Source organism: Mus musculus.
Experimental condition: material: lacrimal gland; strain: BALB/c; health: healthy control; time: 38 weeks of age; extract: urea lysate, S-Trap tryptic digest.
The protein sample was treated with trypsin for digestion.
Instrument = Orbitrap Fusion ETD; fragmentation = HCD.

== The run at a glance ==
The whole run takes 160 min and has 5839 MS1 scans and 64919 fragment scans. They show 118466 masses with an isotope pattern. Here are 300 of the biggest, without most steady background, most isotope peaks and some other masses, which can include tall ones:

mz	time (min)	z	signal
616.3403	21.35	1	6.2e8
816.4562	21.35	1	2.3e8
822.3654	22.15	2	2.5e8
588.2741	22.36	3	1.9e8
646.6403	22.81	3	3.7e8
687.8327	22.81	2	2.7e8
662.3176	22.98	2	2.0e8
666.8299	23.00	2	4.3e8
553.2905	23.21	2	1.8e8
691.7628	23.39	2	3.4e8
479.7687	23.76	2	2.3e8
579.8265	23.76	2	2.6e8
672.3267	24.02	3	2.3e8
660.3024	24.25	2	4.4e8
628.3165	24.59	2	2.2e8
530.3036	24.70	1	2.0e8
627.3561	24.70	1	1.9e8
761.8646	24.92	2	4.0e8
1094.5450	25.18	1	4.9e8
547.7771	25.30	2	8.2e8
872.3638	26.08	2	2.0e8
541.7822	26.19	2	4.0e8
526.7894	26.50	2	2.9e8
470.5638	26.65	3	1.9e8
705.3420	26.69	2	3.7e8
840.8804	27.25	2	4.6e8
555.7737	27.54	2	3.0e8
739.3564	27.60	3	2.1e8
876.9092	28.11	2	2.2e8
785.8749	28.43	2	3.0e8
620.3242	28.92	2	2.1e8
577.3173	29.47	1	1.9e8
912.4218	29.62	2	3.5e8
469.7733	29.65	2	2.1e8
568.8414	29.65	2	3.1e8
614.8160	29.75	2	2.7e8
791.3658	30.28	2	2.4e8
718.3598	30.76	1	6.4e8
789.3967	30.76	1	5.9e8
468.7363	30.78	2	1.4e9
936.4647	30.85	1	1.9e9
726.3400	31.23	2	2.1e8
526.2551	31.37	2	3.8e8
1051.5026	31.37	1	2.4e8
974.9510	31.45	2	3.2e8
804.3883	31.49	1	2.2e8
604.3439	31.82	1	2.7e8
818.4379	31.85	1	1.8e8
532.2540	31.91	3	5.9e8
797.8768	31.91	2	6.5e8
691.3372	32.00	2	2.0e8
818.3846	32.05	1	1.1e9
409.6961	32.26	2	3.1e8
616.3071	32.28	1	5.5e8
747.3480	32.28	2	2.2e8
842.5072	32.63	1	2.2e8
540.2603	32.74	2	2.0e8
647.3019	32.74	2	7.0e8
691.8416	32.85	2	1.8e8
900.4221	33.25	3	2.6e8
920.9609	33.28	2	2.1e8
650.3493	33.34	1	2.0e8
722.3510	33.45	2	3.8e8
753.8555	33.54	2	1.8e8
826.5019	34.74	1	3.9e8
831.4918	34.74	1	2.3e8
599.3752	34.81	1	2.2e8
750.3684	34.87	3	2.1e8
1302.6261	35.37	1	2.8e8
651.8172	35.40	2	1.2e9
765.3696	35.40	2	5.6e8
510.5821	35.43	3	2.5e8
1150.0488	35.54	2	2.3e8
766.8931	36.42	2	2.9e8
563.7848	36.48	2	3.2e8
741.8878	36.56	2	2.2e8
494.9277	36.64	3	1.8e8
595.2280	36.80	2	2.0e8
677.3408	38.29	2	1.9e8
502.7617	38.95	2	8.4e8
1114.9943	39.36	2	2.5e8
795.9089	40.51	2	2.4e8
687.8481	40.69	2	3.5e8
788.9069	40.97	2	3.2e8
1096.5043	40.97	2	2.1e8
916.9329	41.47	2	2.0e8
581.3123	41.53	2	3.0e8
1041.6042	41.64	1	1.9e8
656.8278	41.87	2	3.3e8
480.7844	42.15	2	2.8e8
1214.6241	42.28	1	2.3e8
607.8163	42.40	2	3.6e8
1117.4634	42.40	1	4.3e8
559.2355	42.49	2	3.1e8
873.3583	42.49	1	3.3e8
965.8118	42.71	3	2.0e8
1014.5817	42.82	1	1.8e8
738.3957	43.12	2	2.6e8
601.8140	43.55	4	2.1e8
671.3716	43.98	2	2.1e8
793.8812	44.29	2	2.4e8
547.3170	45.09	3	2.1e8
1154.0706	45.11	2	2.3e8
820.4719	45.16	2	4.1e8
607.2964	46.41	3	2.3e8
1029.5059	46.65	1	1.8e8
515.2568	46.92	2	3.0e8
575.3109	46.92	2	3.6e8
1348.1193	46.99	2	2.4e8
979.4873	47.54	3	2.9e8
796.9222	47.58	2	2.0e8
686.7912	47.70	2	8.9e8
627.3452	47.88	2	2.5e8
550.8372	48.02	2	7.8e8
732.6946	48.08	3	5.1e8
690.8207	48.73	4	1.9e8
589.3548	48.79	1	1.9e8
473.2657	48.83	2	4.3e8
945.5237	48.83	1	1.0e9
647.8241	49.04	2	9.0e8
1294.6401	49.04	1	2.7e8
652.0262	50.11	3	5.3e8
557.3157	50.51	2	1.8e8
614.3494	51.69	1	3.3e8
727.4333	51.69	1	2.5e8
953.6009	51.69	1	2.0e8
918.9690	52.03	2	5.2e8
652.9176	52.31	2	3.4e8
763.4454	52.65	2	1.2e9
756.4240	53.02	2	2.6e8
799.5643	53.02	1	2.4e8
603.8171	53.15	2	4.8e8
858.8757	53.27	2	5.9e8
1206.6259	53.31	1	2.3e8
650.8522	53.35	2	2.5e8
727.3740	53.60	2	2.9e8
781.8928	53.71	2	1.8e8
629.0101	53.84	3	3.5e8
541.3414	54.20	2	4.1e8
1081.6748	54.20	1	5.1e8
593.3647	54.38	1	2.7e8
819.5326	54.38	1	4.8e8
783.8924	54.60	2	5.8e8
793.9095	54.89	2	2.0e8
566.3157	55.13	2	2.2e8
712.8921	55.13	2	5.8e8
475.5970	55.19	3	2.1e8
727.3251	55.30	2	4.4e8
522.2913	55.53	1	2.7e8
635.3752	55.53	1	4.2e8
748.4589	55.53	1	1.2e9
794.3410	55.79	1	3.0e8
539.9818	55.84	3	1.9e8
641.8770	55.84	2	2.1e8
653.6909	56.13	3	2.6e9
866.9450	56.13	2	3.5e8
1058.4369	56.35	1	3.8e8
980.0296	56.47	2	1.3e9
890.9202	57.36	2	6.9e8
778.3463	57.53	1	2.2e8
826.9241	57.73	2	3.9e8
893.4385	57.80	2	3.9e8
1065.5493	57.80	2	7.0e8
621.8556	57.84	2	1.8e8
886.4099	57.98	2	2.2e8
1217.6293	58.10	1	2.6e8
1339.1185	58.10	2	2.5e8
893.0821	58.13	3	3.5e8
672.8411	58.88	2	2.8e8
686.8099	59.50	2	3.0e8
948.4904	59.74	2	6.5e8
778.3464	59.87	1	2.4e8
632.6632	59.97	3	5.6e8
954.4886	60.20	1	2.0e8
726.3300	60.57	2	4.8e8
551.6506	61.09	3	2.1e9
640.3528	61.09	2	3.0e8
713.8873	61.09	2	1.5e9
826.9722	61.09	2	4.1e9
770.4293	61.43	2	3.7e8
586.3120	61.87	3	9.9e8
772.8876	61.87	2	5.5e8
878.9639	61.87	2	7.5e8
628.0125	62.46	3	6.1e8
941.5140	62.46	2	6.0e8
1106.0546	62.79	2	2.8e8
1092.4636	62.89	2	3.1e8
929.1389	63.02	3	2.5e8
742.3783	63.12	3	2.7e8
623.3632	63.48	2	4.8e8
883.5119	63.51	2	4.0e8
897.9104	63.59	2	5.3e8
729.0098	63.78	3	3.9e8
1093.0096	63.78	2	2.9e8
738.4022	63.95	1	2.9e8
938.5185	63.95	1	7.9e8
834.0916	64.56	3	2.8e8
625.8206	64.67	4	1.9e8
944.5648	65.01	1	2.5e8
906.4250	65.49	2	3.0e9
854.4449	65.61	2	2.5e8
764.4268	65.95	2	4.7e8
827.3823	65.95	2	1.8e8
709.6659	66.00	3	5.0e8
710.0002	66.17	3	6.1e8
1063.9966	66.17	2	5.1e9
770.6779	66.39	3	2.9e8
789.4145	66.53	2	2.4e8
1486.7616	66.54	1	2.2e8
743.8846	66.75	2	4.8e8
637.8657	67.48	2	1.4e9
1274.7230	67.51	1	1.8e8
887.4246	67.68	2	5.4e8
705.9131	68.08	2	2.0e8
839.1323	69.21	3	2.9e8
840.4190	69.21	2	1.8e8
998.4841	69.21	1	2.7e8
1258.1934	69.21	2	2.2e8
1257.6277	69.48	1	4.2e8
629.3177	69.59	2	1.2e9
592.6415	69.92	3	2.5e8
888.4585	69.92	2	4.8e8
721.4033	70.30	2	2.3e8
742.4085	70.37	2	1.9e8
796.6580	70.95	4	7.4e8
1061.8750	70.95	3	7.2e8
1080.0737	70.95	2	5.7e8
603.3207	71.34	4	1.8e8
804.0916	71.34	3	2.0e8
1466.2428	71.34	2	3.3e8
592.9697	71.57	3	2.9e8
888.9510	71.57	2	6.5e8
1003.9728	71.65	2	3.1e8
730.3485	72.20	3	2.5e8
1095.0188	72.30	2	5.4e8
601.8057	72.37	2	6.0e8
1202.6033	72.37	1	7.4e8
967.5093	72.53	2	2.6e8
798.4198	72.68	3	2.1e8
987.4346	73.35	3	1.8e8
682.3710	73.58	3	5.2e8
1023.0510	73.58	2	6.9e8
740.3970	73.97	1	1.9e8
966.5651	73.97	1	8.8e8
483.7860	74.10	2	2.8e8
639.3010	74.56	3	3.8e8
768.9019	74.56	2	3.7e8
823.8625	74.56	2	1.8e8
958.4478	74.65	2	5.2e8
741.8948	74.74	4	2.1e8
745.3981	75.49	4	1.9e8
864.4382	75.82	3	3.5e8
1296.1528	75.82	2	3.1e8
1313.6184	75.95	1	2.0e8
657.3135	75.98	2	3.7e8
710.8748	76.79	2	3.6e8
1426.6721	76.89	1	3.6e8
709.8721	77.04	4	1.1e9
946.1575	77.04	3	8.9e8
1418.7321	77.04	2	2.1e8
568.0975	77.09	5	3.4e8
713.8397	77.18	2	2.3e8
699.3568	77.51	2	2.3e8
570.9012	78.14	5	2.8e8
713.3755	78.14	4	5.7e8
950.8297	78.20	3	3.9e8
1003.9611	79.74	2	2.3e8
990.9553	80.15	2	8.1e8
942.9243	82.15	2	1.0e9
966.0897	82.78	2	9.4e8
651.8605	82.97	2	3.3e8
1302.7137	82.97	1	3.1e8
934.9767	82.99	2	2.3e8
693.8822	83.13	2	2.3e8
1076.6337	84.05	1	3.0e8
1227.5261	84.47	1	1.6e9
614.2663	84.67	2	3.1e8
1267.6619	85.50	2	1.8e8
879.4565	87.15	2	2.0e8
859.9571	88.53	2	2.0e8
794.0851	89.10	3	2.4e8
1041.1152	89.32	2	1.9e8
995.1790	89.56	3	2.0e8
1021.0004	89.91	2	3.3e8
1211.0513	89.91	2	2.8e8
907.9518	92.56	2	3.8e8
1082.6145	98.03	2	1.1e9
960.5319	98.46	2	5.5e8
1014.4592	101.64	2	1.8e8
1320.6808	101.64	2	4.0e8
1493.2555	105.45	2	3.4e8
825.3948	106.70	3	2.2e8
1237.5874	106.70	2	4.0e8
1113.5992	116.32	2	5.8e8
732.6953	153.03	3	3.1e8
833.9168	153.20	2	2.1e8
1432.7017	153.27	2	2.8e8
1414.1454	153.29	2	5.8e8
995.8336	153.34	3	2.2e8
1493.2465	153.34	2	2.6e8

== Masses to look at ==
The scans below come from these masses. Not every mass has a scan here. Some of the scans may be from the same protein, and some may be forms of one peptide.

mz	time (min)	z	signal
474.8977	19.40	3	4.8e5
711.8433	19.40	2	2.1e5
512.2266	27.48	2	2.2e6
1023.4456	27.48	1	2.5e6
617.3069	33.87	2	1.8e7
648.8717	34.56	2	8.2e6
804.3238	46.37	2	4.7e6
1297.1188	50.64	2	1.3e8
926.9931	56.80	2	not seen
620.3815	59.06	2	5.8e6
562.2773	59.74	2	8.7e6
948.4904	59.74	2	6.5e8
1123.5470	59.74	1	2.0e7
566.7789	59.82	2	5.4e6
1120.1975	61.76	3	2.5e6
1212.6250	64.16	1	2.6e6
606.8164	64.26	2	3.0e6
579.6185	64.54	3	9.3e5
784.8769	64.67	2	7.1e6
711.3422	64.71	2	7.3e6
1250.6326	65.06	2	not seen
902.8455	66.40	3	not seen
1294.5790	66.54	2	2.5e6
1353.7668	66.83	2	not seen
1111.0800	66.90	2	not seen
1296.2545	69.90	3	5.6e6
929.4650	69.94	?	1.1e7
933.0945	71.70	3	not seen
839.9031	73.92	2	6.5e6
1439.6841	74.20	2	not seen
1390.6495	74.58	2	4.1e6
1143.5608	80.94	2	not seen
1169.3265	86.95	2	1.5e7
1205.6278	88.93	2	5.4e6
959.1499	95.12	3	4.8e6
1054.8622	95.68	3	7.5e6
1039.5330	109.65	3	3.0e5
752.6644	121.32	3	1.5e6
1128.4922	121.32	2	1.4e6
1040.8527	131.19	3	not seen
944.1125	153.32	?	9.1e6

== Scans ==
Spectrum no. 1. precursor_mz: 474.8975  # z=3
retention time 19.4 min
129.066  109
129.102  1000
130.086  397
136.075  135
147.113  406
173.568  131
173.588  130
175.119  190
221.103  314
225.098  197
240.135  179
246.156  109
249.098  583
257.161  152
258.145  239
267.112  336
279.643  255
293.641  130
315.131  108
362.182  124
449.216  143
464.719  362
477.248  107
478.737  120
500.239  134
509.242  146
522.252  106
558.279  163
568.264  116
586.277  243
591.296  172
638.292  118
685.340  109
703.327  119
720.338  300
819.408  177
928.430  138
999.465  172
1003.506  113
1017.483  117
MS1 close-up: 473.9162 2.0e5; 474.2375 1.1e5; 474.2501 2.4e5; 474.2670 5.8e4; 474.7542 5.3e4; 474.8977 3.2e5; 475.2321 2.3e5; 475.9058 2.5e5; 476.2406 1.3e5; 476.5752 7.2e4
Fragment ions:
- y1-H2O, 129.102
- b2-H2O, 249.098
- y1, 147.113
- y1-NH3, 130.086
- b8-H2O^2, 464.719
- b2, 267.112
- y6, 720.338
- b5-H2O, 586.277
- y2-NH3, 258.145
- internal SH, 225.098
- y7, 819.408
- b9-H2O, 999.465
- y5, 591.296
- y2-H2O, 257.161
- b9^2, 509.242
- b4-H2O, 449.216
- b8-H2O, 928.430
- b9-H2O^2, 500.239
- b5-H2O^2, 293.641
- b3-H2O, 362.182
- y8^2, 478.737
- b9, 1017.483
- b6-H2O, 685.340
- internal ENA, 315.131
- y4, 477.248
- y9^2, 522.252
Proposed peptides: {"EHISHVENAMQK": "high"}

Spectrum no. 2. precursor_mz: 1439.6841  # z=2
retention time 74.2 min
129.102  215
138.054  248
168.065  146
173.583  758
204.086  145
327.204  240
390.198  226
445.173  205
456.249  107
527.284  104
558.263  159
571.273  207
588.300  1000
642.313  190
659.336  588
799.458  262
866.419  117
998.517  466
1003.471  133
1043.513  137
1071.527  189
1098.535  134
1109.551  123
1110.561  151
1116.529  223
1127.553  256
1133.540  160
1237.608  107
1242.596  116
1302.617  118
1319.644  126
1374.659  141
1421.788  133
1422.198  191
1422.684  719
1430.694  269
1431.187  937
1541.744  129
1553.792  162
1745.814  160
Fragment ions:
- y5, 588.300
- prec-NH3^2, 1431.187
- y6, 659.336
- y9, 998.517
- prec-H2O^2, 1430.694
- y10, 1127.553
- internal PTK, 327.204
- y3, 390.198
- b10-NH3, 1116.529
- y5-NH3, 571.273
- b4-NH3, 445.173
- y6-NH3, 642.313
- y16, 1745.814
- b10, 1133.540
- b5-NH3, 558.263
- y10-H2O isotope, 1110.561
- y14, 1541.744
- b12-H2O, 1319.644
- y10-H2O, 1109.551
- y11, 1242.596
- internal PTKE, 456.249
- y23^2, 1237.608
Proposed peptides: {"QFEGLSDDKLGFGLEDEPLEAPTKEN": "fairly high"}

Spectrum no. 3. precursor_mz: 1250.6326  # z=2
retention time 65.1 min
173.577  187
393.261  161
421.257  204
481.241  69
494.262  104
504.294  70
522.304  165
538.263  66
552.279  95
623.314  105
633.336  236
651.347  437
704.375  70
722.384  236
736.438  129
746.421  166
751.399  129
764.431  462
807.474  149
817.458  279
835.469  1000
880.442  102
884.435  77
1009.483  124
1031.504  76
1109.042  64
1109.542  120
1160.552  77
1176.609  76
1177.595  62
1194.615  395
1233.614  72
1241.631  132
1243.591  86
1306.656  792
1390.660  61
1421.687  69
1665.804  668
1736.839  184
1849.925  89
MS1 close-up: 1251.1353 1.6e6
Fragment ions:
- b8, 835.469
- y11, 1306.656
- y14, 1665.804
- b7, 764.431
- b6, 651.347
- b11, 1194.615
- b8-H2O, 817.458
- b6-H2O, 633.336
- b4, 421.257
- y15, 1736.839
- b7-H2O, 746.421
- b5, 522.304
- a4, 393.261
- a8, 807.474
- prec-H2O^2, 1241.631
- y6, 751.399
- a7, 736.438
- y8, 1009.483
- y19^2 isotope, 1109.542
- y4, 494.262
- y7, 880.442
- y16, 1849.925
- y18-H2O^2, 1031.504
- b11-H2O, 1176.609
- b5-H2O, 504.294
- y12, 1421.687
- internal LHTE, 481.241
- y19^2, 1109.042
Proposed peptides: {"IGLHTELAPFDPTVEEKEAFEK": "high"}

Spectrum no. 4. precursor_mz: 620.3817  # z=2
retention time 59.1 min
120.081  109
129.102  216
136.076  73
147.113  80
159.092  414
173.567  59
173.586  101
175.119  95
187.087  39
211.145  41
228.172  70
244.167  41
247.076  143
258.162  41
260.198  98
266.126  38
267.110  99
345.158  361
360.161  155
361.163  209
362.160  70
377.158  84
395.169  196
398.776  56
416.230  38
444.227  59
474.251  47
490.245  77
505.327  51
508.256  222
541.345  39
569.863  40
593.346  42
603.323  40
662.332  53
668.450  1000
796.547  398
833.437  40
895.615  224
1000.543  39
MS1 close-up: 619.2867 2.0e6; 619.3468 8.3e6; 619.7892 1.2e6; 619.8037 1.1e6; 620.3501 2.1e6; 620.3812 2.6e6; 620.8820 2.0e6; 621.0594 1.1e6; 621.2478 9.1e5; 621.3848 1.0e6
Fragment ions:
- y6, 668.450
- Imm-W, 159.092
- y7, 796.547
- b3, 345.158
- y8, 895.615
- y1, 175.119
- internal VK, 228.172
- b4, 444.227
- y7^2, 398.776
- internal PI, 211.145
- y10^2, 569.863
- a4, 416.230
Proposed peptides: {"TGWVKPIIIGR": "high"}

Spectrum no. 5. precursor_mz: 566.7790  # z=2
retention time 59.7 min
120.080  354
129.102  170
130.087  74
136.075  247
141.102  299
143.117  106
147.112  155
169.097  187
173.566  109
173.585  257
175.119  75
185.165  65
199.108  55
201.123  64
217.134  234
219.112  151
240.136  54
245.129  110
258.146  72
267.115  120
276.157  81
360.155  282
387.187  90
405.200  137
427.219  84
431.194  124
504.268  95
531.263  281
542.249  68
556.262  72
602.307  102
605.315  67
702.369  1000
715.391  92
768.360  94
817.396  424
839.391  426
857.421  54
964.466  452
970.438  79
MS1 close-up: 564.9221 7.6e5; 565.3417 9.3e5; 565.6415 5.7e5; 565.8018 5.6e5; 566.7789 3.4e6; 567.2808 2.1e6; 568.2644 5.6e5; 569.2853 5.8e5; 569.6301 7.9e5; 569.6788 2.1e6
Fragment ions:
- y6, 702.369
- y8, 964.466
- b8-H2O, 839.391
- y7, 817.396
- Imm-F, 120.080
- a2, 141.102
- internal PFD, 360.155
- y9^2, 531.263
- internal PF-CO, 217.134
- b2, 169.097
- y1-H2O, 129.102
- y1, 147.112
- y3, 405.200
- b4, 431.194
- internal PF, 245.129
- y4, 504.268
- y3-H2O, 387.187
- internal PTVE, 427.219
- y2, 276.157
- y1-NH3, 130.087
- y2-H2O, 258.146
- internal PTVEE, 556.262
- y5, 605.315
- internal TV, 201.123
- internal PT, 199.108
Proposed peptides: {"APFDPTVEEK": "high"}

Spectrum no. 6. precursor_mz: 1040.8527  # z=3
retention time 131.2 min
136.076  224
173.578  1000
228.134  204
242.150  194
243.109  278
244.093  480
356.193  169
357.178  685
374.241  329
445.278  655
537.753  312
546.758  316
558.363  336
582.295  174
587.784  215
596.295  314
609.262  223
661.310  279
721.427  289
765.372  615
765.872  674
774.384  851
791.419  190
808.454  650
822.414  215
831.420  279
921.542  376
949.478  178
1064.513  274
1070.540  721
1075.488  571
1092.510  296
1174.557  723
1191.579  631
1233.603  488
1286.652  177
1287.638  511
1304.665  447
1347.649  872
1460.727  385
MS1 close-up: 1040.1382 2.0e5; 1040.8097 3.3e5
Fragment ions:
- y11, 1347.649
- b14^2, 774.384
- b11-NH3, 1174.557
- y9, 1070.540
- internal IQD, 357.178
- b14-NH3^2, 765.872
- y4, 445.278
- y7, 808.454
- b11, 1191.579
- b14-H2O^2, 765.372
- b10-NH3, 1075.488
- b12-NH3, 1287.638
- y10, 1233.603
- internal QD, 244.093
- b12, 1304.665
- y12, 1460.727
- y8, 921.542
- y5, 558.363
- y3, 374.241
- b10^2, 546.758
- b11^2, 596.295
- b10-H2O^2, 537.753
- b10, 1092.510
- y6, 721.427
- b8-NH3, 831.420
- b6-NH3, 661.310
- b2, 243.109
- a10, 1064.513
- Imm-Y, 136.076
- b11-NH3^2, 587.784
- b15-NH3^2, 822.414
- internal NI, 228.134
- internal IQ, 242.150
- b7, 791.419
- b12-H2O, 1286.652
- b3, 356.193
Proposed peptides: {"QNIQGHLGEDVIQDLINYC(mmts)LSYIANIK": "high"}

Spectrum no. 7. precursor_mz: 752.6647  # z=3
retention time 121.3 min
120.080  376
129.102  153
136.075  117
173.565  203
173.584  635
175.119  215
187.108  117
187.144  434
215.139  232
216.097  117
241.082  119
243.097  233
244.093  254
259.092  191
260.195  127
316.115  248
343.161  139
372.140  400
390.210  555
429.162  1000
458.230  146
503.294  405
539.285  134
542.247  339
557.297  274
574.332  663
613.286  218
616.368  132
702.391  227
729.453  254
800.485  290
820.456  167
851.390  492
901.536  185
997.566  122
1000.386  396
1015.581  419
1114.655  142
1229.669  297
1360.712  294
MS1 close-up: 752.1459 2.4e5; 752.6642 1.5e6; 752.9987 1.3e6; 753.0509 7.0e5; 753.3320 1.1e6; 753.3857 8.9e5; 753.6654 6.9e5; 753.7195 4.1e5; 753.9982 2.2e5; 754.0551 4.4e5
Fragment ions:
- y5, 574.332
- y3, 390.210
- y7, 851.390
- a2, 187.144
- y4, 503.294
- y8, 1000.386
- b5, 557.297
- b2, 215.139
- y6, 702.391
- y1, 175.119
- b4, 458.230
- internal DQV, 343.161
- b5-H2O, 539.285
Proposed peptides: {"TLDQVLEDVDQC(mmts)C(mmts)QALSQR": "high"}

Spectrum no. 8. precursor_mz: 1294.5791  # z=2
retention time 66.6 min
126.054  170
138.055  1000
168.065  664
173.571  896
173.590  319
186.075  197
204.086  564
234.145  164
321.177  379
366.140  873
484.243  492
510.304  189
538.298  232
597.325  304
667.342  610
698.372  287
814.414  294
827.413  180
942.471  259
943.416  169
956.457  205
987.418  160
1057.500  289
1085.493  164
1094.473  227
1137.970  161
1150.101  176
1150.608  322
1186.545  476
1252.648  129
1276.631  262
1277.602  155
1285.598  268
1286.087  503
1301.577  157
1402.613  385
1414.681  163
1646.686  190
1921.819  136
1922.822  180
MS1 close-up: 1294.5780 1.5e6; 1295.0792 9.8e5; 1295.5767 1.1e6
Fragment ions:
- b6, 667.342
- y4, 484.243
- b10, 1186.545
- b12, 1402.613
- y3, 321.177
- y5, 597.325
- b7, 814.414
- b9, 1057.500
- y6, 698.372
- b8, 942.471
- b5, 538.298
- y18^2, 1094.473
- y8, 956.457
- y14, 1646.686
- a5, 510.304
- y7, 827.413
- y16 isotope, 1922.822
- y9, 1085.493
- y2, 234.145
- y19^2, 1137.970
- b17-H2O^2, 987.418
- y11, 1301.577
- y16, 1921.819
Proposed peptides: {"SLLSHEFQDETDTEEETLYSSK": "high"}

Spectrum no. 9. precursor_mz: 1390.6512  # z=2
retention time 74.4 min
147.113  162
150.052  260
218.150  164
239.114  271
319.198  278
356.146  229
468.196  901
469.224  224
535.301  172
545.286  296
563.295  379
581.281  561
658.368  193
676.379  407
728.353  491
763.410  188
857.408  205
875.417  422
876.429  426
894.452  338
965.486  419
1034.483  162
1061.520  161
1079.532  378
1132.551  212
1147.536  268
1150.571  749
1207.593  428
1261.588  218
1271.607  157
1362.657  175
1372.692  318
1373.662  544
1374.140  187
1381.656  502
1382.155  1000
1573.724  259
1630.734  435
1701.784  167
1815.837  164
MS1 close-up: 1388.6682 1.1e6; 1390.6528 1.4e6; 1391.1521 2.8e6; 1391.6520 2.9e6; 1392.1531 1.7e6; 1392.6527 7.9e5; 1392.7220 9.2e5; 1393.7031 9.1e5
Fragment ions:
- prec-NH3^2, 1382.155
- y4, 468.196
- b12, 1150.571
- y5, 581.281
- prec-H2O^2, 1381.656
- y6, 728.353
- y15, 1630.734
- b13, 1207.593
- b9-H2O, 876.429
- y7, 875.417
- b10, 965.486
- b7, 676.379
- b6, 563.295
- b11, 1079.532
- b9, 894.452
- b6-H2O, 545.286
- y3, 319.198
- b2, 239.114
- y10, 1147.536
- y14, 1573.724
- y11, 1261.588
- b12-H2O, 1132.551
- y7-H2O, 857.408
- b7-H2O, 658.368
- b8, 763.410
- a6, 535.301
- y16, 1701.784
- y2, 218.150
- y17, 1815.837
- y1, 147.113
- b11-H2O, 1061.520
- y25^2, 1271.607
Proposed peptides: {"HTGPGILSMANAGPNTNGSQFFIC(mmts)TAK": "high"}

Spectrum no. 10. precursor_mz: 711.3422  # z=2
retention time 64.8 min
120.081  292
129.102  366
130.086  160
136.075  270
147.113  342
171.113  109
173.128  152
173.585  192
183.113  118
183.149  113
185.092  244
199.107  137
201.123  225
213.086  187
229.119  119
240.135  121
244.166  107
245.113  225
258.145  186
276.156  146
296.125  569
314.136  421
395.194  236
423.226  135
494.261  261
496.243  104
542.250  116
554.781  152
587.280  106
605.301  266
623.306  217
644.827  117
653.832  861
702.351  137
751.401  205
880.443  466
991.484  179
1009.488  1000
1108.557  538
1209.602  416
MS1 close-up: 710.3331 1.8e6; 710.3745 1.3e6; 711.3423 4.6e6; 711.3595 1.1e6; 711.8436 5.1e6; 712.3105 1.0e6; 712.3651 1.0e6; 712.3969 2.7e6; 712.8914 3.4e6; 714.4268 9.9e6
Compared with scan 3, this peptide measures about 1078.58 Da lighter. Recurring here: that scan's y4, y6, y7 and y8.
Fragment ions:
- y8, 1009.488
- y11^2, 653.832
- b3-H2O, 296.125
- y9, 1108.557
- y7, 880.443
- b3, 314.136
- y10, 1209.602
- y1-H2O, 129.102
- y1, 147.113
- Imm-F, 120.081
- y10^2, 605.301
- y4, 494.261
- a2, 185.092
- b4-H2O, 395.194
- internal TV, 201.123
- y5, 623.306
- y6, 751.401
- b2, 213.086
- y2-H2O, 258.145
- y8-H2O, 991.484
- y1-NH3, 130.086
- y9^2, 554.781
- internal TV-CO, 173.128
- y2, 276.156
- internal PT, 199.107
- y3, 423.226
- internal VE, 229.119
- internal TV-H2O, 183.113
- y11-H2O^2, 644.827
- b5, 542.250
- internal PT-CO, 171.113
- y8-H2O^2, 496.243
Proposed peptides: {"DPTVEEKEAFEK": "high"}

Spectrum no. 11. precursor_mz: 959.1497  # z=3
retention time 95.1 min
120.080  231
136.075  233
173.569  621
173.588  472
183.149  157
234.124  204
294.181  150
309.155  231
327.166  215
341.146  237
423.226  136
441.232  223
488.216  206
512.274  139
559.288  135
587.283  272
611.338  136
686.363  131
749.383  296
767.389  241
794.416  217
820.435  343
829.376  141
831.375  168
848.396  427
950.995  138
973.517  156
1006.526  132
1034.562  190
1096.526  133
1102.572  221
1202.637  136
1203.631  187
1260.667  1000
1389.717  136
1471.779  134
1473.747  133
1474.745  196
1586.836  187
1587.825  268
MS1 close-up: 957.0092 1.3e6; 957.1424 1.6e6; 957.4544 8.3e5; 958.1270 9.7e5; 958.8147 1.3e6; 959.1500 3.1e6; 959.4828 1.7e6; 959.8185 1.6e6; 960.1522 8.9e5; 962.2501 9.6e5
Fragment ions:
- y11, 1260.667
- b7, 848.396
- y7, 820.435
- internal PDQFV, 587.283
- internal PDQ, 341.146
- Imm-F, 120.080
- internal PTQ-H2O, 309.155
- internal PITE, 441.232
- internal PTQ, 327.166
- internal FPDQ, 488.216
- a2, 234.124
- y9, 1034.562
- y14, 1586.836
- b7-NH3, 831.375
- internal PETIA, 512.274
- internal PETIAV, 611.338
- y13-H2O, 1471.779
- y12-NH3^2, 686.363
Proposed peptides: {"NFPDQFVPITEPTQPETIAVMSWVK isolated at M+1": "low"}

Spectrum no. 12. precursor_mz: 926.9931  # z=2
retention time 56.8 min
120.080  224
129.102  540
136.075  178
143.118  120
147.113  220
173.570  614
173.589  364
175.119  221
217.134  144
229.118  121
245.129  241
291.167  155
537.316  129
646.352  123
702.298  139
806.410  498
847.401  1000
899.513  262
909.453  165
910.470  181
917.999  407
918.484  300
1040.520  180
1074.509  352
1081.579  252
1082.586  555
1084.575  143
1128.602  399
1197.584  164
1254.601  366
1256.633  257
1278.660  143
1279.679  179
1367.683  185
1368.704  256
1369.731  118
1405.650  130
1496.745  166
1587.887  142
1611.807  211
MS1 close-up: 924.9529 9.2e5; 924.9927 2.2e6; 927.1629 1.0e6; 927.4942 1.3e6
Fragment ions:
- y1-H2O, 129.102
- y15^2, 806.410
- prec-H2O^2, 917.999
- y12, 1254.601
- prec-NH3^2, 918.484
- Imm-F, 120.080
- y1, 147.113
- y15, 1611.807
- y13, 1367.683
- Imm-Y, 136.075
- y14-H2O, 1496.745
- y11, 1197.584
- y3, 291.167
- y6, 646.352
Proposed peptides: {"LKPFLGSSDYVNQISGK": "fairly high"}

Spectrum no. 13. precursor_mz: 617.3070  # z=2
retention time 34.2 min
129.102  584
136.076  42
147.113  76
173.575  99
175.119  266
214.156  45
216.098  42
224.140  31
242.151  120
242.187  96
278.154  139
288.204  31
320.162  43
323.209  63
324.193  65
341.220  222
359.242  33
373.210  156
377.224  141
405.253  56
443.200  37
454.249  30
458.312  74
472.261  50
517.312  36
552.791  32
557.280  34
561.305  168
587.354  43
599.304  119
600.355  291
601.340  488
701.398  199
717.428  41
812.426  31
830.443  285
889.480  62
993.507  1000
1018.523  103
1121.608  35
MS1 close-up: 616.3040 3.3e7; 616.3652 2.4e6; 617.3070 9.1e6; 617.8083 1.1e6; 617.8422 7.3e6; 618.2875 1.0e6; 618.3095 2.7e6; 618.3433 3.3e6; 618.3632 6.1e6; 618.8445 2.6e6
Fragment ions:
- y1, 175.119
- y10, 1018.523
- y9, 889.480
- b2, 216.098
- y7, 717.428
- y5, 517.312
Proposed peptides: {"SQEGDSISVVGR": "fairly high"}

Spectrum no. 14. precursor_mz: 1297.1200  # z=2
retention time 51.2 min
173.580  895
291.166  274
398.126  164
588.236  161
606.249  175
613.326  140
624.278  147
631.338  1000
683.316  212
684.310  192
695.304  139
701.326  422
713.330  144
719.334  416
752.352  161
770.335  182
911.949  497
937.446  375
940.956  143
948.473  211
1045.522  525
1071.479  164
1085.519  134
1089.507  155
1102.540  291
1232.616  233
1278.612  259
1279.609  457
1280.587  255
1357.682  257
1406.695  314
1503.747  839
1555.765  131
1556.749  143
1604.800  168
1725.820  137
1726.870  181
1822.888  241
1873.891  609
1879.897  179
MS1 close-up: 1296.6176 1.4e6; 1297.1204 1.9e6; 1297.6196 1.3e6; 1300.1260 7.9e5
Fragment ions:
- y6-NH3, 631.338
- y15, 1503.747
- y19, 1873.891
- b7-H2O, 701.326
- b7, 719.334
- y19^2, 937.446
- y14, 1406.695
- b6, 606.249
- y16, 1604.800
- b11-H2O, 1071.479
- b6-H2O, 588.236
Proposed peptides: {"SMGTTQLPGDTPPPSTTSSTLASETK isolated at M+1": "low"}

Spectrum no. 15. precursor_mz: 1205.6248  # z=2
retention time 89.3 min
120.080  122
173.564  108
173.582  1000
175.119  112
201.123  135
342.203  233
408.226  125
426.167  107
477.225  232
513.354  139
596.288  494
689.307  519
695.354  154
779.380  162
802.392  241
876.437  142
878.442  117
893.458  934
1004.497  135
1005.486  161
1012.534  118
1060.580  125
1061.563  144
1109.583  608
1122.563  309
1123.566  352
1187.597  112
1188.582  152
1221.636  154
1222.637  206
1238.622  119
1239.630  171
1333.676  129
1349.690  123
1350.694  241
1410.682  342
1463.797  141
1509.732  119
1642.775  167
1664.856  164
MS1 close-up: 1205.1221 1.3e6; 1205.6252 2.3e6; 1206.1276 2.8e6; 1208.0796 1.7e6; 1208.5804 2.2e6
Fragment ions:
- y8, 893.458
- y5, 596.288
- y10 isotope, 1123.566
- y10, 1122.563
- y12 isotope, 1350.694
- b3, 342.203
- y11 isotope, 1222.637
- y7-NH3, 779.380
- y11, 1221.636
- y6, 695.354
- y8-NH3, 876.437
- y9-NH3, 1004.497
- y3, 408.226
- b10, 1060.580
- y12, 1349.690
- Imm-F, 120.080
Proposed peptides: {"LLDFGSLSNLQVTQPTVGMNFK isolated at M+1": "medium", "LLDFGSLSN(deam)LQVTQPTVGMNFK": "very low"}

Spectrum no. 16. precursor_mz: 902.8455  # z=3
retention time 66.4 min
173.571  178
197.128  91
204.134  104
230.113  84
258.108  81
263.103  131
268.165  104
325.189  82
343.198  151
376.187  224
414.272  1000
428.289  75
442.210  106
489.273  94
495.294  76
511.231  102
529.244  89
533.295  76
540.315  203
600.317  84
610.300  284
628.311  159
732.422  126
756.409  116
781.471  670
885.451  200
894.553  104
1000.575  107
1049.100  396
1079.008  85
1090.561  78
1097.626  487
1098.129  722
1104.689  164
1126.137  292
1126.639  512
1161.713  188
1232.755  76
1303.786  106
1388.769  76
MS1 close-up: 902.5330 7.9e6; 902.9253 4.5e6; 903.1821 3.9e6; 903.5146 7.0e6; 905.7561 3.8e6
Fragment ions:
- y23^2 isotope, 1098.129
- y7, 781.471
- y24^2 isotope, 1126.639
- y23^2, 1097.626
- y22^2, 1049.100
- y24^2, 1126.137
- y11, 1161.713
- y10, 1104.689
- b4, 343.198
- y21^2, 1000.575
- y13, 1303.786
- b3-H2O, 268.165
- y8, 894.553
- b2-H2O, 197.128
- internal TAG, 230.113
- b4-H2O, 325.189
- internal DAA, 258.108
- b6-H2O, 495.294
- y12, 1232.755
Proposed peptides: {"LTAGLGPPPTAAAGLDAAGPLLPGRPQVK": "fairly high"}

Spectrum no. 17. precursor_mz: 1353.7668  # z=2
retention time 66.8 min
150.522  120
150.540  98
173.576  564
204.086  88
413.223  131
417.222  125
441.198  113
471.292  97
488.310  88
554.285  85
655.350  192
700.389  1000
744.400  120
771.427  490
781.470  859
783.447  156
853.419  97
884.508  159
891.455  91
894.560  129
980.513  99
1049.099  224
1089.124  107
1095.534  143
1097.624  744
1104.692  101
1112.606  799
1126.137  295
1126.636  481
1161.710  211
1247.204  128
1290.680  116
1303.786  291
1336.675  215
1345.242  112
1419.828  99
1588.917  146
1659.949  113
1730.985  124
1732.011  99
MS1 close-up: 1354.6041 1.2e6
Same neutral mass as scan 16, in a different charge state and at about the same time. Recurring here: that scan's y7, y8, y10, y11, y13, y22^2, y23^2 and y24^2.
Fragment ions:
- y7, 781.470
- y23^2, 1097.624
- y24^2 isotope, 1126.636
- y24^2, 1126.137
- y13, 1303.786
- y22^2, 1049.099
- y11, 1161.710
- y16, 1588.917
- y8, 894.560
- y18, 1730.985
- y17, 1659.949
- prec-NH3^2, 1345.242
- y23-NH3^2, 1089.124
- y10, 1104.692
- y4, 471.292
Proposed peptides: {"LTAGLGPPPTAAAGLDAAGPLLPGRPQVK": "fairly high"}

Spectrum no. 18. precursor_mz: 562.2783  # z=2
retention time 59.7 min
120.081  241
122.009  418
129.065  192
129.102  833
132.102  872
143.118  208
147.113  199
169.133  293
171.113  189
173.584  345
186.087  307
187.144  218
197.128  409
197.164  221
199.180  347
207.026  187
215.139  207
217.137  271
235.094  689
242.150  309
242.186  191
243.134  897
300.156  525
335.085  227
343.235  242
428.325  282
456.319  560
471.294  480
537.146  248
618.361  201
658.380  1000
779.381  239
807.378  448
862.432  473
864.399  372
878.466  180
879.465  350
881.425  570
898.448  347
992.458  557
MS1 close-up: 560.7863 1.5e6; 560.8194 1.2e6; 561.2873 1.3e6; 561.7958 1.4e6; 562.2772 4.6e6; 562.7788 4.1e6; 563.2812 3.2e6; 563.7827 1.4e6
Fragment ions:
- b6, 658.380
- y2-NH3, 243.134
- y1, 132.102
- b4, 456.319
- b9, 992.458
- y3-NH3, 300.156
- b7, 807.378
- b8, 864.399
- y2-H2O, 242.150
- a4, 428.325
- b3, 343.235
- a7, 779.381
- internal C(mmts)GQ, 335.085
- b2, 242.186
Proposed peptides: {"KITISDC(mmts)GQL": "high"}

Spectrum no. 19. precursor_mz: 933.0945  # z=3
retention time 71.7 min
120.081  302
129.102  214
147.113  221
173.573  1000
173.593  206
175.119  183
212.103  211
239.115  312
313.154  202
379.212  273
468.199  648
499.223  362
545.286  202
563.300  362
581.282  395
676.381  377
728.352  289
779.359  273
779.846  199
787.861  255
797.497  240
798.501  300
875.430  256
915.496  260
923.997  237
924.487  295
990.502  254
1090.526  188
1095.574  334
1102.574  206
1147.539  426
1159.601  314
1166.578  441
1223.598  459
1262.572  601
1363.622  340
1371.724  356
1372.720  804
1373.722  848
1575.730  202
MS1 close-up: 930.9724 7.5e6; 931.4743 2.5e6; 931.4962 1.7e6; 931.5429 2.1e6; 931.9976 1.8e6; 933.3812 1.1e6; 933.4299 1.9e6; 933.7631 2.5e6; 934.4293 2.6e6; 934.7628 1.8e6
Compared with scan 9, this peptide measures about 16.97 Da heavier. Recurring here: scan 9's b6, b7, y1, y4, y5, y6, y7 and y10.
Fragment ions:
- y4, 468.199
- y11, 1262.572
- b13, 1223.598
- b12, 1166.578
- y10, 1147.539
- y5, 581.282
- b7, 676.381
- b6, 563.300
- y12, 1363.622
- b13-CH4SO, 1159.601
- b2, 239.115
- Imm-F, 120.081
- y6, 728.352
- y14-NH3^2, 779.359
- y7, 875.430
- y14^2, 787.861
- y1, 147.113
- y1-H2O, 129.102
- internal PN, 212.103
- b12-CH4SO, 1102.574
- b6-H2O, 545.286
- internal PNT, 313.154
- y9, 1090.526
Proposed peptides: {"HTGPGILSM(ox)ANAGPNTN(deam)GSQFFIC(mmts)TAK": "high"}

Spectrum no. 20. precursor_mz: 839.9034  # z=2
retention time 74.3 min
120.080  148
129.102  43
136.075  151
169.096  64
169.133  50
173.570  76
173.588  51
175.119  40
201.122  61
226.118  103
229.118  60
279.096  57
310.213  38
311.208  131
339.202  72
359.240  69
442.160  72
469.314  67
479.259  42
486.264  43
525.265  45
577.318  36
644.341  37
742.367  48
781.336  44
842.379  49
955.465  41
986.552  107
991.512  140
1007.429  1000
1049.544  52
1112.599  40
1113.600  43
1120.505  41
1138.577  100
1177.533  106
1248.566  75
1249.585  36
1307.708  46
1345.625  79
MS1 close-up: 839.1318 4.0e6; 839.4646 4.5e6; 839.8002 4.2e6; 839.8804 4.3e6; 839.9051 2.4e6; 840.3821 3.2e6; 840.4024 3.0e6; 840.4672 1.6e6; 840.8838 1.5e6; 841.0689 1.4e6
Fragment ions:
- Imm-Y, 136.075
- Imm-F, 120.080
- y9, 991.512
- y10, 1138.577
- b3, 442.160
- b2, 279.096
- y1-H2O, 129.102
Proposed peptides: {"YDYVFPEN(deam)GLVAYK": "medium"}

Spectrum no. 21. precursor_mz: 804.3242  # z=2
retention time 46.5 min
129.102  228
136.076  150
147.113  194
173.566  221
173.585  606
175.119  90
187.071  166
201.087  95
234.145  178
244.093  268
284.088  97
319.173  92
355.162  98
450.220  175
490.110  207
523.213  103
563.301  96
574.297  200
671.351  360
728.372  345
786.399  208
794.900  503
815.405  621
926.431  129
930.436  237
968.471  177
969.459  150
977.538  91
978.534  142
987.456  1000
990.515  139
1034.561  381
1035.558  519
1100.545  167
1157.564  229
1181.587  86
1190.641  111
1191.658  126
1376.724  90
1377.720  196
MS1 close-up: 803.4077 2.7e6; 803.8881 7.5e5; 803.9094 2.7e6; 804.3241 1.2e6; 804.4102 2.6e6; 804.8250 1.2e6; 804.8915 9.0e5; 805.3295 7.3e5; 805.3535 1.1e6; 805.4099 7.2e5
Fragment ions:
- y11, 987.456
- y9, 815.405
- y7, 671.351
- y8, 728.372
- y10, 930.436
- y13, 1157.564
- b5-H2O, 490.110
- y6, 574.297
- y12, 1100.545
- b2, 187.071
- y11-H2O, 969.459
- b3-H2O, 284.088
- y3, 319.173
- y1, 175.119
Proposed peptides: {"EGDC(mmts)GLGDSGPPGTSGR": "high"}

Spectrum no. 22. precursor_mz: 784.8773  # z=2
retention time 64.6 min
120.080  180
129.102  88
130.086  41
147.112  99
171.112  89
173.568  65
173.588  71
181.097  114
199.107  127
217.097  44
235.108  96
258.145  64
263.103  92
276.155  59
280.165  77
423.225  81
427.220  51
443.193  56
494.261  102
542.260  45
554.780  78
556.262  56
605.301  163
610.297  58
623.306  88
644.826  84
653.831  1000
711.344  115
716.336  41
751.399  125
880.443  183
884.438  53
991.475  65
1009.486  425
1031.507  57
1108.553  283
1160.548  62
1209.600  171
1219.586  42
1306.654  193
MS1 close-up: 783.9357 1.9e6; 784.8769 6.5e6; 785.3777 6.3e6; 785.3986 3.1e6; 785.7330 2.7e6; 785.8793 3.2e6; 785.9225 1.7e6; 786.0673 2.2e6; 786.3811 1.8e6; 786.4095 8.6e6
Compared with scan 10, this peptide measures about 147.07 Da heavier. The peaks in common include scan 10's y6, y7, y8, y9, y9^2, y10, y10^2 and y11^2.
Fragment ions:
- y11^2, 653.831
- y8, 1009.486
- y9, 1108.553
- y11, 1306.654
- y7, 880.443
- Imm-F, 120.080
- y10, 1209.600
- y10^2, 605.301
- internal PT, 199.107
- y6, 751.399
- y12^2, 711.344
- internal PT-H2O, 181.097
- y4, 494.261
- y1, 147.112
- a2, 235.108
- b2, 263.103
- internal PT-CO, 171.112
- y1-H2O, 129.102
- y5, 623.306
- y11-H2O^2, 644.826
- y3, 423.225
- y9^2, 554.780
- y8-H2O, 991.475
- y2-H2O, 258.145
- y2, 276.155
- internal PTVEE, 556.262
- b4-H2O, 443.193
- internal PTVE, 427.220
- b5-H2O, 542.260
- y1-NH3, 130.086
Proposed peptides: {"FDPTVEEKEAFEK": "high"}

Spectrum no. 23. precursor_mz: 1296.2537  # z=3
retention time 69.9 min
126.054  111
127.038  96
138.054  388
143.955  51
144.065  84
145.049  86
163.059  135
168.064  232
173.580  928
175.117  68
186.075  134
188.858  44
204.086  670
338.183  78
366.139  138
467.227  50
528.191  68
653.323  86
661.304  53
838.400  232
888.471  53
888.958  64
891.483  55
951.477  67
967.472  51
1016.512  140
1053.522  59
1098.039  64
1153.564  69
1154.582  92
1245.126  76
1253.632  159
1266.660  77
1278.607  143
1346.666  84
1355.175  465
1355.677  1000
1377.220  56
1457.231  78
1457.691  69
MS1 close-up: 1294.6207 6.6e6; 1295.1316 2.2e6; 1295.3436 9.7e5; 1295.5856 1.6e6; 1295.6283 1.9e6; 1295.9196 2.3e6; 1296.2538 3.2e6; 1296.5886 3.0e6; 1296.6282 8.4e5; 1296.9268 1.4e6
Fragment ions:
- Y1^2 isotope, 1355.677
- HexNAc oxonium, 204.086
- Y1^2, 1355.175
- HexNAc fragment oxonium, 138.054
- HexNAc-2H2O oxonium, 168.064
- y7, 838.400
- Y0^2, 1253.632
- HexHexNAc oxonium, 366.139
- HexNAc-H2O oxonium, 186.075
- y5, 653.323
- HexNAc fragment oxonium, 144.065
- y2, 338.183
- y11, 1266.660
- y10, 1153.564
- y1, 175.117
- Hex2HexNAc oxonium, 528.191
- y8, 951.477
- y18^2, 1053.522
- b6-NH3, 661.304
- y3, 467.227
Proposed peptides: {"GLVMNYPHITN(HexNAc2Hex6)LTTLGQSVEYR isolated at M+2": "fairly high"}

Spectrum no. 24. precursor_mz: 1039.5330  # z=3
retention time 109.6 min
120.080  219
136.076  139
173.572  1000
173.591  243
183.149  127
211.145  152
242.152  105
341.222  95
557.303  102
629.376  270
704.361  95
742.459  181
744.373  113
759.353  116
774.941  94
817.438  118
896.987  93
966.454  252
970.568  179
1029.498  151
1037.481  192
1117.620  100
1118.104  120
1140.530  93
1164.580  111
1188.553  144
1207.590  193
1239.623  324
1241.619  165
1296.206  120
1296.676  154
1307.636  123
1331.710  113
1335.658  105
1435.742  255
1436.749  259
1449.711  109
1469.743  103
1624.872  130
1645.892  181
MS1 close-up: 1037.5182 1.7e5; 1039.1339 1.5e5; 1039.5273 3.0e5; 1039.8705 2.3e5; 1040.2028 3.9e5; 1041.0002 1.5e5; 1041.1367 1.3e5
Fragment ions:
- y9, 966.454
- y12, 1207.590
- y10, 1037.481
- b11, 1188.553
- y8, 817.438
- b7, 759.353
- y13, 1335.658
- b5, 557.303
- y7, 704.361
Proposed peptides: {"TLDQVSDVDNTPGLLVLQGLAC(mmts)LNTGAVDK isolated at M+1": "fairly high"}

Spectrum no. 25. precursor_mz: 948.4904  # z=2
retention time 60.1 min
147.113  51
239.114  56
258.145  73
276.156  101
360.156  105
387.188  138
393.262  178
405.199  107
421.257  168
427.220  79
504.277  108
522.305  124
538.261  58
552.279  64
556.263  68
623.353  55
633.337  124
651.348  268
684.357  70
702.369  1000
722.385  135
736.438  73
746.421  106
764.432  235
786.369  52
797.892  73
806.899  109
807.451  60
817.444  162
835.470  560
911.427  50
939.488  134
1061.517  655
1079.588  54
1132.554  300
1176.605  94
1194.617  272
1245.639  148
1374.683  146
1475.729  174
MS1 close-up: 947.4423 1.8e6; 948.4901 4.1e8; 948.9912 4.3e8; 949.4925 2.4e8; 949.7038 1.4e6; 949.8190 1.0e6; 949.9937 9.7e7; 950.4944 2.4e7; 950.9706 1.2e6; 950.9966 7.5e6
Compared with scan 3, this peptide measures about 604.28 Da lighter. Recurring here: scan 3's b4, b5, b6, b7, b8 and b11. Moved by the same mass: scan 3's y6 to 147.113 (y1 here), y7 to 276.156 (y2 here), y8 to 405.199 (y3 here), y11 to 702.369 (y6 here), y14 to 1061.517 (y9 here).
Fragment ions:
- y6, 702.369
- y9, 1061.517
- b8, 835.470
- y10, 1132.554
- b11, 1194.617
- b6, 651.348
- b7, 764.432
- a4, 393.262
- y13, 1475.729
- b4, 421.257
- y11, 1245.639
- y12, 1374.683
- y3-H2O, 387.188
- prec-H2O^2, 939.488
- b6-H2O, 633.337
- b5, 522.305
- y14^2, 806.899
- y3, 405.199
- b7-H2O, 746.421
- internal PFD, 360.156
- y2, 276.156
- b11-H2O, 1176.605
- internal PTVE, 427.220
- y14-H2O^2, 797.892
- y2-H2O, 258.145
- a7, 736.438
- y6-H2O, 684.357
- internal PTVEE, 556.263
- internal HT, 239.114
- a6, 623.353
- b10, 1079.588
- y1, 147.113
Proposed peptides: {"IGLHTELAPFDPTVEEK": "high"}

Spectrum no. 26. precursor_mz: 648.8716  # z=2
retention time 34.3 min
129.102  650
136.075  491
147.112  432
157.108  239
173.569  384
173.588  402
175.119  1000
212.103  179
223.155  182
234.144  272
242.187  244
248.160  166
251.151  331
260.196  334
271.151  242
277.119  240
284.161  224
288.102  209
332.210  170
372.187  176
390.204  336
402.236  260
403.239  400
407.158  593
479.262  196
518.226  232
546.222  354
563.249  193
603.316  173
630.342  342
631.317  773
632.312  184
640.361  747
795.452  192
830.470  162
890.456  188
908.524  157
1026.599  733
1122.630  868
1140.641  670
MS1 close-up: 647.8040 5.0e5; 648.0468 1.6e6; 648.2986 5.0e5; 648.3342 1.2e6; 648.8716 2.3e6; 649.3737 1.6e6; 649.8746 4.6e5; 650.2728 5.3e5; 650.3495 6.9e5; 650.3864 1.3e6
Fragment ions:
- y1, 175.119
- b10, 1122.630
- prec-NH3^2, 640.361
- y9, 1026.599
- y10, 1140.641
- b2, 271.151
- y1-H2O, 157.108
- b7, 795.452
- y3-NH3, 372.187
- y7, 830.470
- b8, 908.524
Proposed peptides: {"RNPVVTQLVDR": "high"}

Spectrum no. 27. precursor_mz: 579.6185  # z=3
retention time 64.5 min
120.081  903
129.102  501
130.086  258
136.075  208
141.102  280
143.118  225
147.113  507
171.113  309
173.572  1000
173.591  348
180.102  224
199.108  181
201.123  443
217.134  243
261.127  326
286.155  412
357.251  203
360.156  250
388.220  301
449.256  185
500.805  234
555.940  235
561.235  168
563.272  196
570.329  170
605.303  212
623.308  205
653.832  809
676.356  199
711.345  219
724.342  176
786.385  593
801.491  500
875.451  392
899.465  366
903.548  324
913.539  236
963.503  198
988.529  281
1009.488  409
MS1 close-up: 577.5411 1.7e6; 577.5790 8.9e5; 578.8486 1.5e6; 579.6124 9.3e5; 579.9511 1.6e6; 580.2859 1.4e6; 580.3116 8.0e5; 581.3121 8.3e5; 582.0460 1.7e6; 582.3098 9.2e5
Against scan 22, this peptide measures about 168.09 Da heavier. Shared peaks include that scan's y1, y5, y8, y10^2, y11^2 and y12^2.
Fragment ions:
- Imm-F, 120.081
- y11^2, 653.832
- y1, 147.113
- y1-H2O, 129.102
- y8, 1009.488
- a2, 141.102
- y1-NH3, 130.086
- internal PFD, 360.156
- y14^3, 555.940
- y12^2, 711.345
- y10^2, 605.303
- y5, 623.308
Proposed peptides: {"APFDPTVEEKEAFEK": "fairly high"}

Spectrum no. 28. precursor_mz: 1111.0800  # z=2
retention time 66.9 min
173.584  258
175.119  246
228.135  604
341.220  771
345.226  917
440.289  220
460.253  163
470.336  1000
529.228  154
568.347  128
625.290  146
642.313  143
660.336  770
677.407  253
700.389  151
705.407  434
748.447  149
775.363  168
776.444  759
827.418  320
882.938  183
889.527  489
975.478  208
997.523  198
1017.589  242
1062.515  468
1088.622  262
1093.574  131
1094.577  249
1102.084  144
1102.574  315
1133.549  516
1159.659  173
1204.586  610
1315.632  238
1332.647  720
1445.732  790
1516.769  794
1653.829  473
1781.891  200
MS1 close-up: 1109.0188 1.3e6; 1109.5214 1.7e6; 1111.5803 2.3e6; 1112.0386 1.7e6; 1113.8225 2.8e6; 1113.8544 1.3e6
Fragment ions:
- y3, 345.226
- y15, 1516.769
- y14, 1445.732
- b3, 341.220
- y6, 660.336
- b7, 776.444
- y13, 1332.647
- y12, 1204.586
- b2, 228.135
- y11, 1133.549
- b8, 889.527
- y16, 1653.829
- y10, 1062.515
- b6, 705.407
- y16^2, 827.418
- prec-NH3^2, 1102.574
- b10, 1088.622
- y1, 175.119
- b9, 1017.589
- b4, 440.289
- y9, 975.478
- y17, 1781.891
- y19^2, 997.523
- y17-NH3^2, 882.938
- b11, 1159.659
- y7, 775.363
- y4, 460.253
- a7, 748.447
- prec-H2O^2, 1102.084
- b5, 568.347
Proposed peptides: {"VQLVQHAIQAASSIDAEDGLR": "high"}

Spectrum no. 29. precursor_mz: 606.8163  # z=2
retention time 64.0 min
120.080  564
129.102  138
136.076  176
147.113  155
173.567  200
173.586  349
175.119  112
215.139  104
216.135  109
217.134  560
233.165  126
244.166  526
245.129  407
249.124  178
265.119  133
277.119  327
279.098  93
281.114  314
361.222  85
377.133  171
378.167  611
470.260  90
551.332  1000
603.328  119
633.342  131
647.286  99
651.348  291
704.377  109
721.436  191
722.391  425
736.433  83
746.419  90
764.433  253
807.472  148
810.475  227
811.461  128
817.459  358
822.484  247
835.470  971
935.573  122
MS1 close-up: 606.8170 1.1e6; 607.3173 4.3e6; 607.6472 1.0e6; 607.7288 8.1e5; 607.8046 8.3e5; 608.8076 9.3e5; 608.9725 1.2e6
Compared with scan 25, this peptide measures about 683.35 Da lighter. The peaks in common include that scan's b6, b7 and b8. Moved by the same mass: that scan's y9 to 378.167 (y3 here).
Fragment ions:
- b8, 835.470
- y3, 378.167
- Imm-F, 120.080
- b8-H2O, 817.459
- y2, 281.114
- b6, 651.348
- b7, 764.433
- a8, 807.472
- b6-H2O, 633.342
- b7-H2O, 746.419
- a7, 736.433
Proposed peptides: {"IGLHTELAPFD": "fairly high"}

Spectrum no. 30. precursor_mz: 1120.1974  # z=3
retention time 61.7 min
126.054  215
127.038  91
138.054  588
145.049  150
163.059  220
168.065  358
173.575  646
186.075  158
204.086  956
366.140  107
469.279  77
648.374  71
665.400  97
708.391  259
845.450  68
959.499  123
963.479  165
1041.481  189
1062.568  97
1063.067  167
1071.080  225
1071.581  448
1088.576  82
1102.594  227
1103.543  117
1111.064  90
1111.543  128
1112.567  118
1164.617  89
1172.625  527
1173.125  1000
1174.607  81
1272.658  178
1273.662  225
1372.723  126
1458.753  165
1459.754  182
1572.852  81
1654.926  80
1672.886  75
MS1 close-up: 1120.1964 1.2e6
Fragment ions:
- Y1^2 isotope, 1173.125
- HexNAc oxonium, 204.086
- HexNAc fragment oxonium, 138.054
- Y1^2, 1172.625
- Y0^2 isotope, 1071.581
- HexNAc-2H2O oxonium, 168.065
- y6, 708.391
- y11 isotope, 1273.662
- Y0^2, 1071.080
- y13 isotope, 1459.754
- y11, 1272.658
- y13, 1458.753
- HexNAc-H2O oxonium, 186.075
- y8, 959.499
- HexHexNAc oxonium, 366.140
- b7-H2O, 665.400
- b5, 469.279
- y15, 1672.886
- y7, 845.450
Proposed peptides: {"GILN(HexNAc2Hex5)ATLSVAEINHPVTTYK isolated at M+1": "fairly high"}

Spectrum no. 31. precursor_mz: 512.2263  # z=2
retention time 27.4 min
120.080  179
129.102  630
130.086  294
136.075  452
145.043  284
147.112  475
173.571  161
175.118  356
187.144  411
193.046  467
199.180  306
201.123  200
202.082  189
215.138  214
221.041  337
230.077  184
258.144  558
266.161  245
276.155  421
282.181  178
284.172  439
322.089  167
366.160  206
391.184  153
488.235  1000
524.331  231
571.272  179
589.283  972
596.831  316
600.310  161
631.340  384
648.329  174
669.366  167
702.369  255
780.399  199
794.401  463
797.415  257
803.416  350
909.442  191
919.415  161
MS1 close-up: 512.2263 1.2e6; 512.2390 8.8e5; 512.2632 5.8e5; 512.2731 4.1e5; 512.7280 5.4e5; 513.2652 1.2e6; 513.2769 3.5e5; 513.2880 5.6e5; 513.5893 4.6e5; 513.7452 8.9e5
Fragment ions:
- y4, 488.235
- y5, 589.283
- y1-H2O, 129.102
- y2-H2O, 258.144
- y1, 147.112
- a2, 193.046
- y2, 276.155
- internal TI-CO, 187.144
- y7, 803.416
- b2, 221.041
- y1-NH3, 130.086
- y6, 702.369
- internal TI, 215.138
- y5-H2O, 571.272
- b3, 322.089
- y3, 391.184
Proposed peptides: {"C(mmts)ATITPDEK": "high"}

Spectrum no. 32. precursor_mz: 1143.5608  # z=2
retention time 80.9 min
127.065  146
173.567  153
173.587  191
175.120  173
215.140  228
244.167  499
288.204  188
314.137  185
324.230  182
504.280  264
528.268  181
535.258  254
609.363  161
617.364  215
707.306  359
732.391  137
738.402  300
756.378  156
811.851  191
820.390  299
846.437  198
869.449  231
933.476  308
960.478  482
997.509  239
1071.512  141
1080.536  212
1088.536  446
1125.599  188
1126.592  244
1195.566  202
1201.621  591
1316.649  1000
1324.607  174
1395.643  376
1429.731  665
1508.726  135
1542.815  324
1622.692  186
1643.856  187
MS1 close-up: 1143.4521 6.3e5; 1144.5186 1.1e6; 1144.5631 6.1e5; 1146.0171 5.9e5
Fragment ions: no ion series assigned
Proposed peptides: unidentified

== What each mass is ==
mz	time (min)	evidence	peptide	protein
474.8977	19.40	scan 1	EHISHVENAMQK	Txndc11
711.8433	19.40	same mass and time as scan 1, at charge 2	EHISHVENAMQK	Txndc11
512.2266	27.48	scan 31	C(mmts)ATITPDEK	Idh1
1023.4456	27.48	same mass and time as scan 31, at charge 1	C(mmts)ATITPDEK	Idh1
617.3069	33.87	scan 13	SQEGDSISVVGR	Cpd
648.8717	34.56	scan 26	RNPVVTQLVDR	Cpd
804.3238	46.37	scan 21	EGDC(mmts)GLGDSGPPGTSGR	Cpd
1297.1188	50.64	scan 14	SMGTTQLPGDTPPPSTTSSTLASETK isolated at M+1 (uncertain)	Txndc11, if the peptide is right
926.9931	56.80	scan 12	LKPFLGSSDYVNQISGK	Osbpl8
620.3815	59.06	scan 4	TGWVKPIIIGR	Idh1
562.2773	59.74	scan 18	KITISDC(mmts)GQL	Ppia
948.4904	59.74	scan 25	IGLHTELAPFDPTVEEK	Scgb2b2
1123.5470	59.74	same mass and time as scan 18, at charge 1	KITISDC(mmts)GQL	Ppia
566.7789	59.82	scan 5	APFDPTVEEK	Scgb2b2
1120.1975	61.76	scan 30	GILN(HexNAc2Hex5)ATLSVAEINHPVTTYK isolated at M+1	Cpd
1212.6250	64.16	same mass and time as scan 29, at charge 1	IGLHTELAPFD	Scgb2b2
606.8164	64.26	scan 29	IGLHTELAPFD	Scgb2b2
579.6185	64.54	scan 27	APFDPTVEEKEAFEK	Scgb2b2
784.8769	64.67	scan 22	FDPTVEEKEAFEK	Scgb2b2
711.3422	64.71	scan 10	DPTVEEKEAFEK	Scgb2b2
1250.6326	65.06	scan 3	IGLHTELAPFDPTVEEKEAFEK	Scgb2b2
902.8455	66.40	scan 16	LTAGLGPPPTAAAGLDAAGPLLPGRPQVK	Cpd
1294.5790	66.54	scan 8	SLLSHEFQDETDTEEETLYSSK	Cpd
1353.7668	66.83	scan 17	LTAGLGPPPTAAAGLDAAGPLLPGRPQVK	Cpd
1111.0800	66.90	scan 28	VQLVQHAIQAASSIDAEDGLR	Edem3
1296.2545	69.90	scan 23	GLVMNYPHITN(HexNAc2Hex6)LTTLGQSVEYR isolated at M+2	Cpd
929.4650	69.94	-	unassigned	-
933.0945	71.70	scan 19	HTGPGILSM(ox)ANAGPNTN(deam)GSQFFIC(mmts)TAK	Ppia
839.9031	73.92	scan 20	YDYVFPEN(deam)GLVAYK (uncertain)	Pmm2, if the peptide is right
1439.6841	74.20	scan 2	QFEGLSDDKLGFGLEDEPLEAPTKEN	Erlin2
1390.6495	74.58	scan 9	HTGPGILSMANAGPNTNGSQFFIC(mmts)TAK	Ppia
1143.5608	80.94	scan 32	unassigned	-
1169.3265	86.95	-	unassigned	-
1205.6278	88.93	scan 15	LLDFGSLSNLQVTQPTVGMNFK isolated at M+1 (modification uncertain)	Rps17
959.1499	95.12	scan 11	NFPDQFVPITEPTQPETIAVMSWVK isolated at M+1 (uncertain)	Cpd, if the peptide is right
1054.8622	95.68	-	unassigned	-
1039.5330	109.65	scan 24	TLDQVSDVDNTPGLLVLQGLAC(mmts)LNTGAVDK isolated at M+1	Skic3
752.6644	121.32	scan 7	TLDQVLEDVDQC(mmts)C(mmts)QALSQR	Mtx2
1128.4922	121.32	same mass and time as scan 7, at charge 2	TLDQVLEDVDQC(mmts)C(mmts)QALSQR	Mtx2
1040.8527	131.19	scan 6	QNIQGHLGEDVIQDLINYC(mmts)LSYIANIK	Pmm2
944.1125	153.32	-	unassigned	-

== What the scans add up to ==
- Scans 3, 5, 10, 22, 25, 27 and 29: 7 peptides of Secretoglobin family 2B member 2 (Scgb2b2, Q6UGQ3). These scans cover residues 40-61 of its 114 residues.
- Scans 4 and 31: 2 peptides of Isocitrate dehydrogenase [NADP] cytoplasmic (Idh1, O88844). These scans cover residues 73-81 and 122-132 of its 414 residues.
- Scans 8, 13, 16, 17, 21, 23, 26 and 30: 7 peptides of Carboxypeptidase D (Cpd, O89001). These scans cover residues 104-132, 191-207, 613-624, 807-826, 942-963, 1014-1024 and 1355-1376 of its 1377 residues. Scan 11 may belong here too.
- Scans 9, 18 and 19: 2 peptides of Peptidyl-prolyl cis-trans isomerase A (Ppia, P17742). These scans cover residues 92-118 and 155-164 of its 164 residues.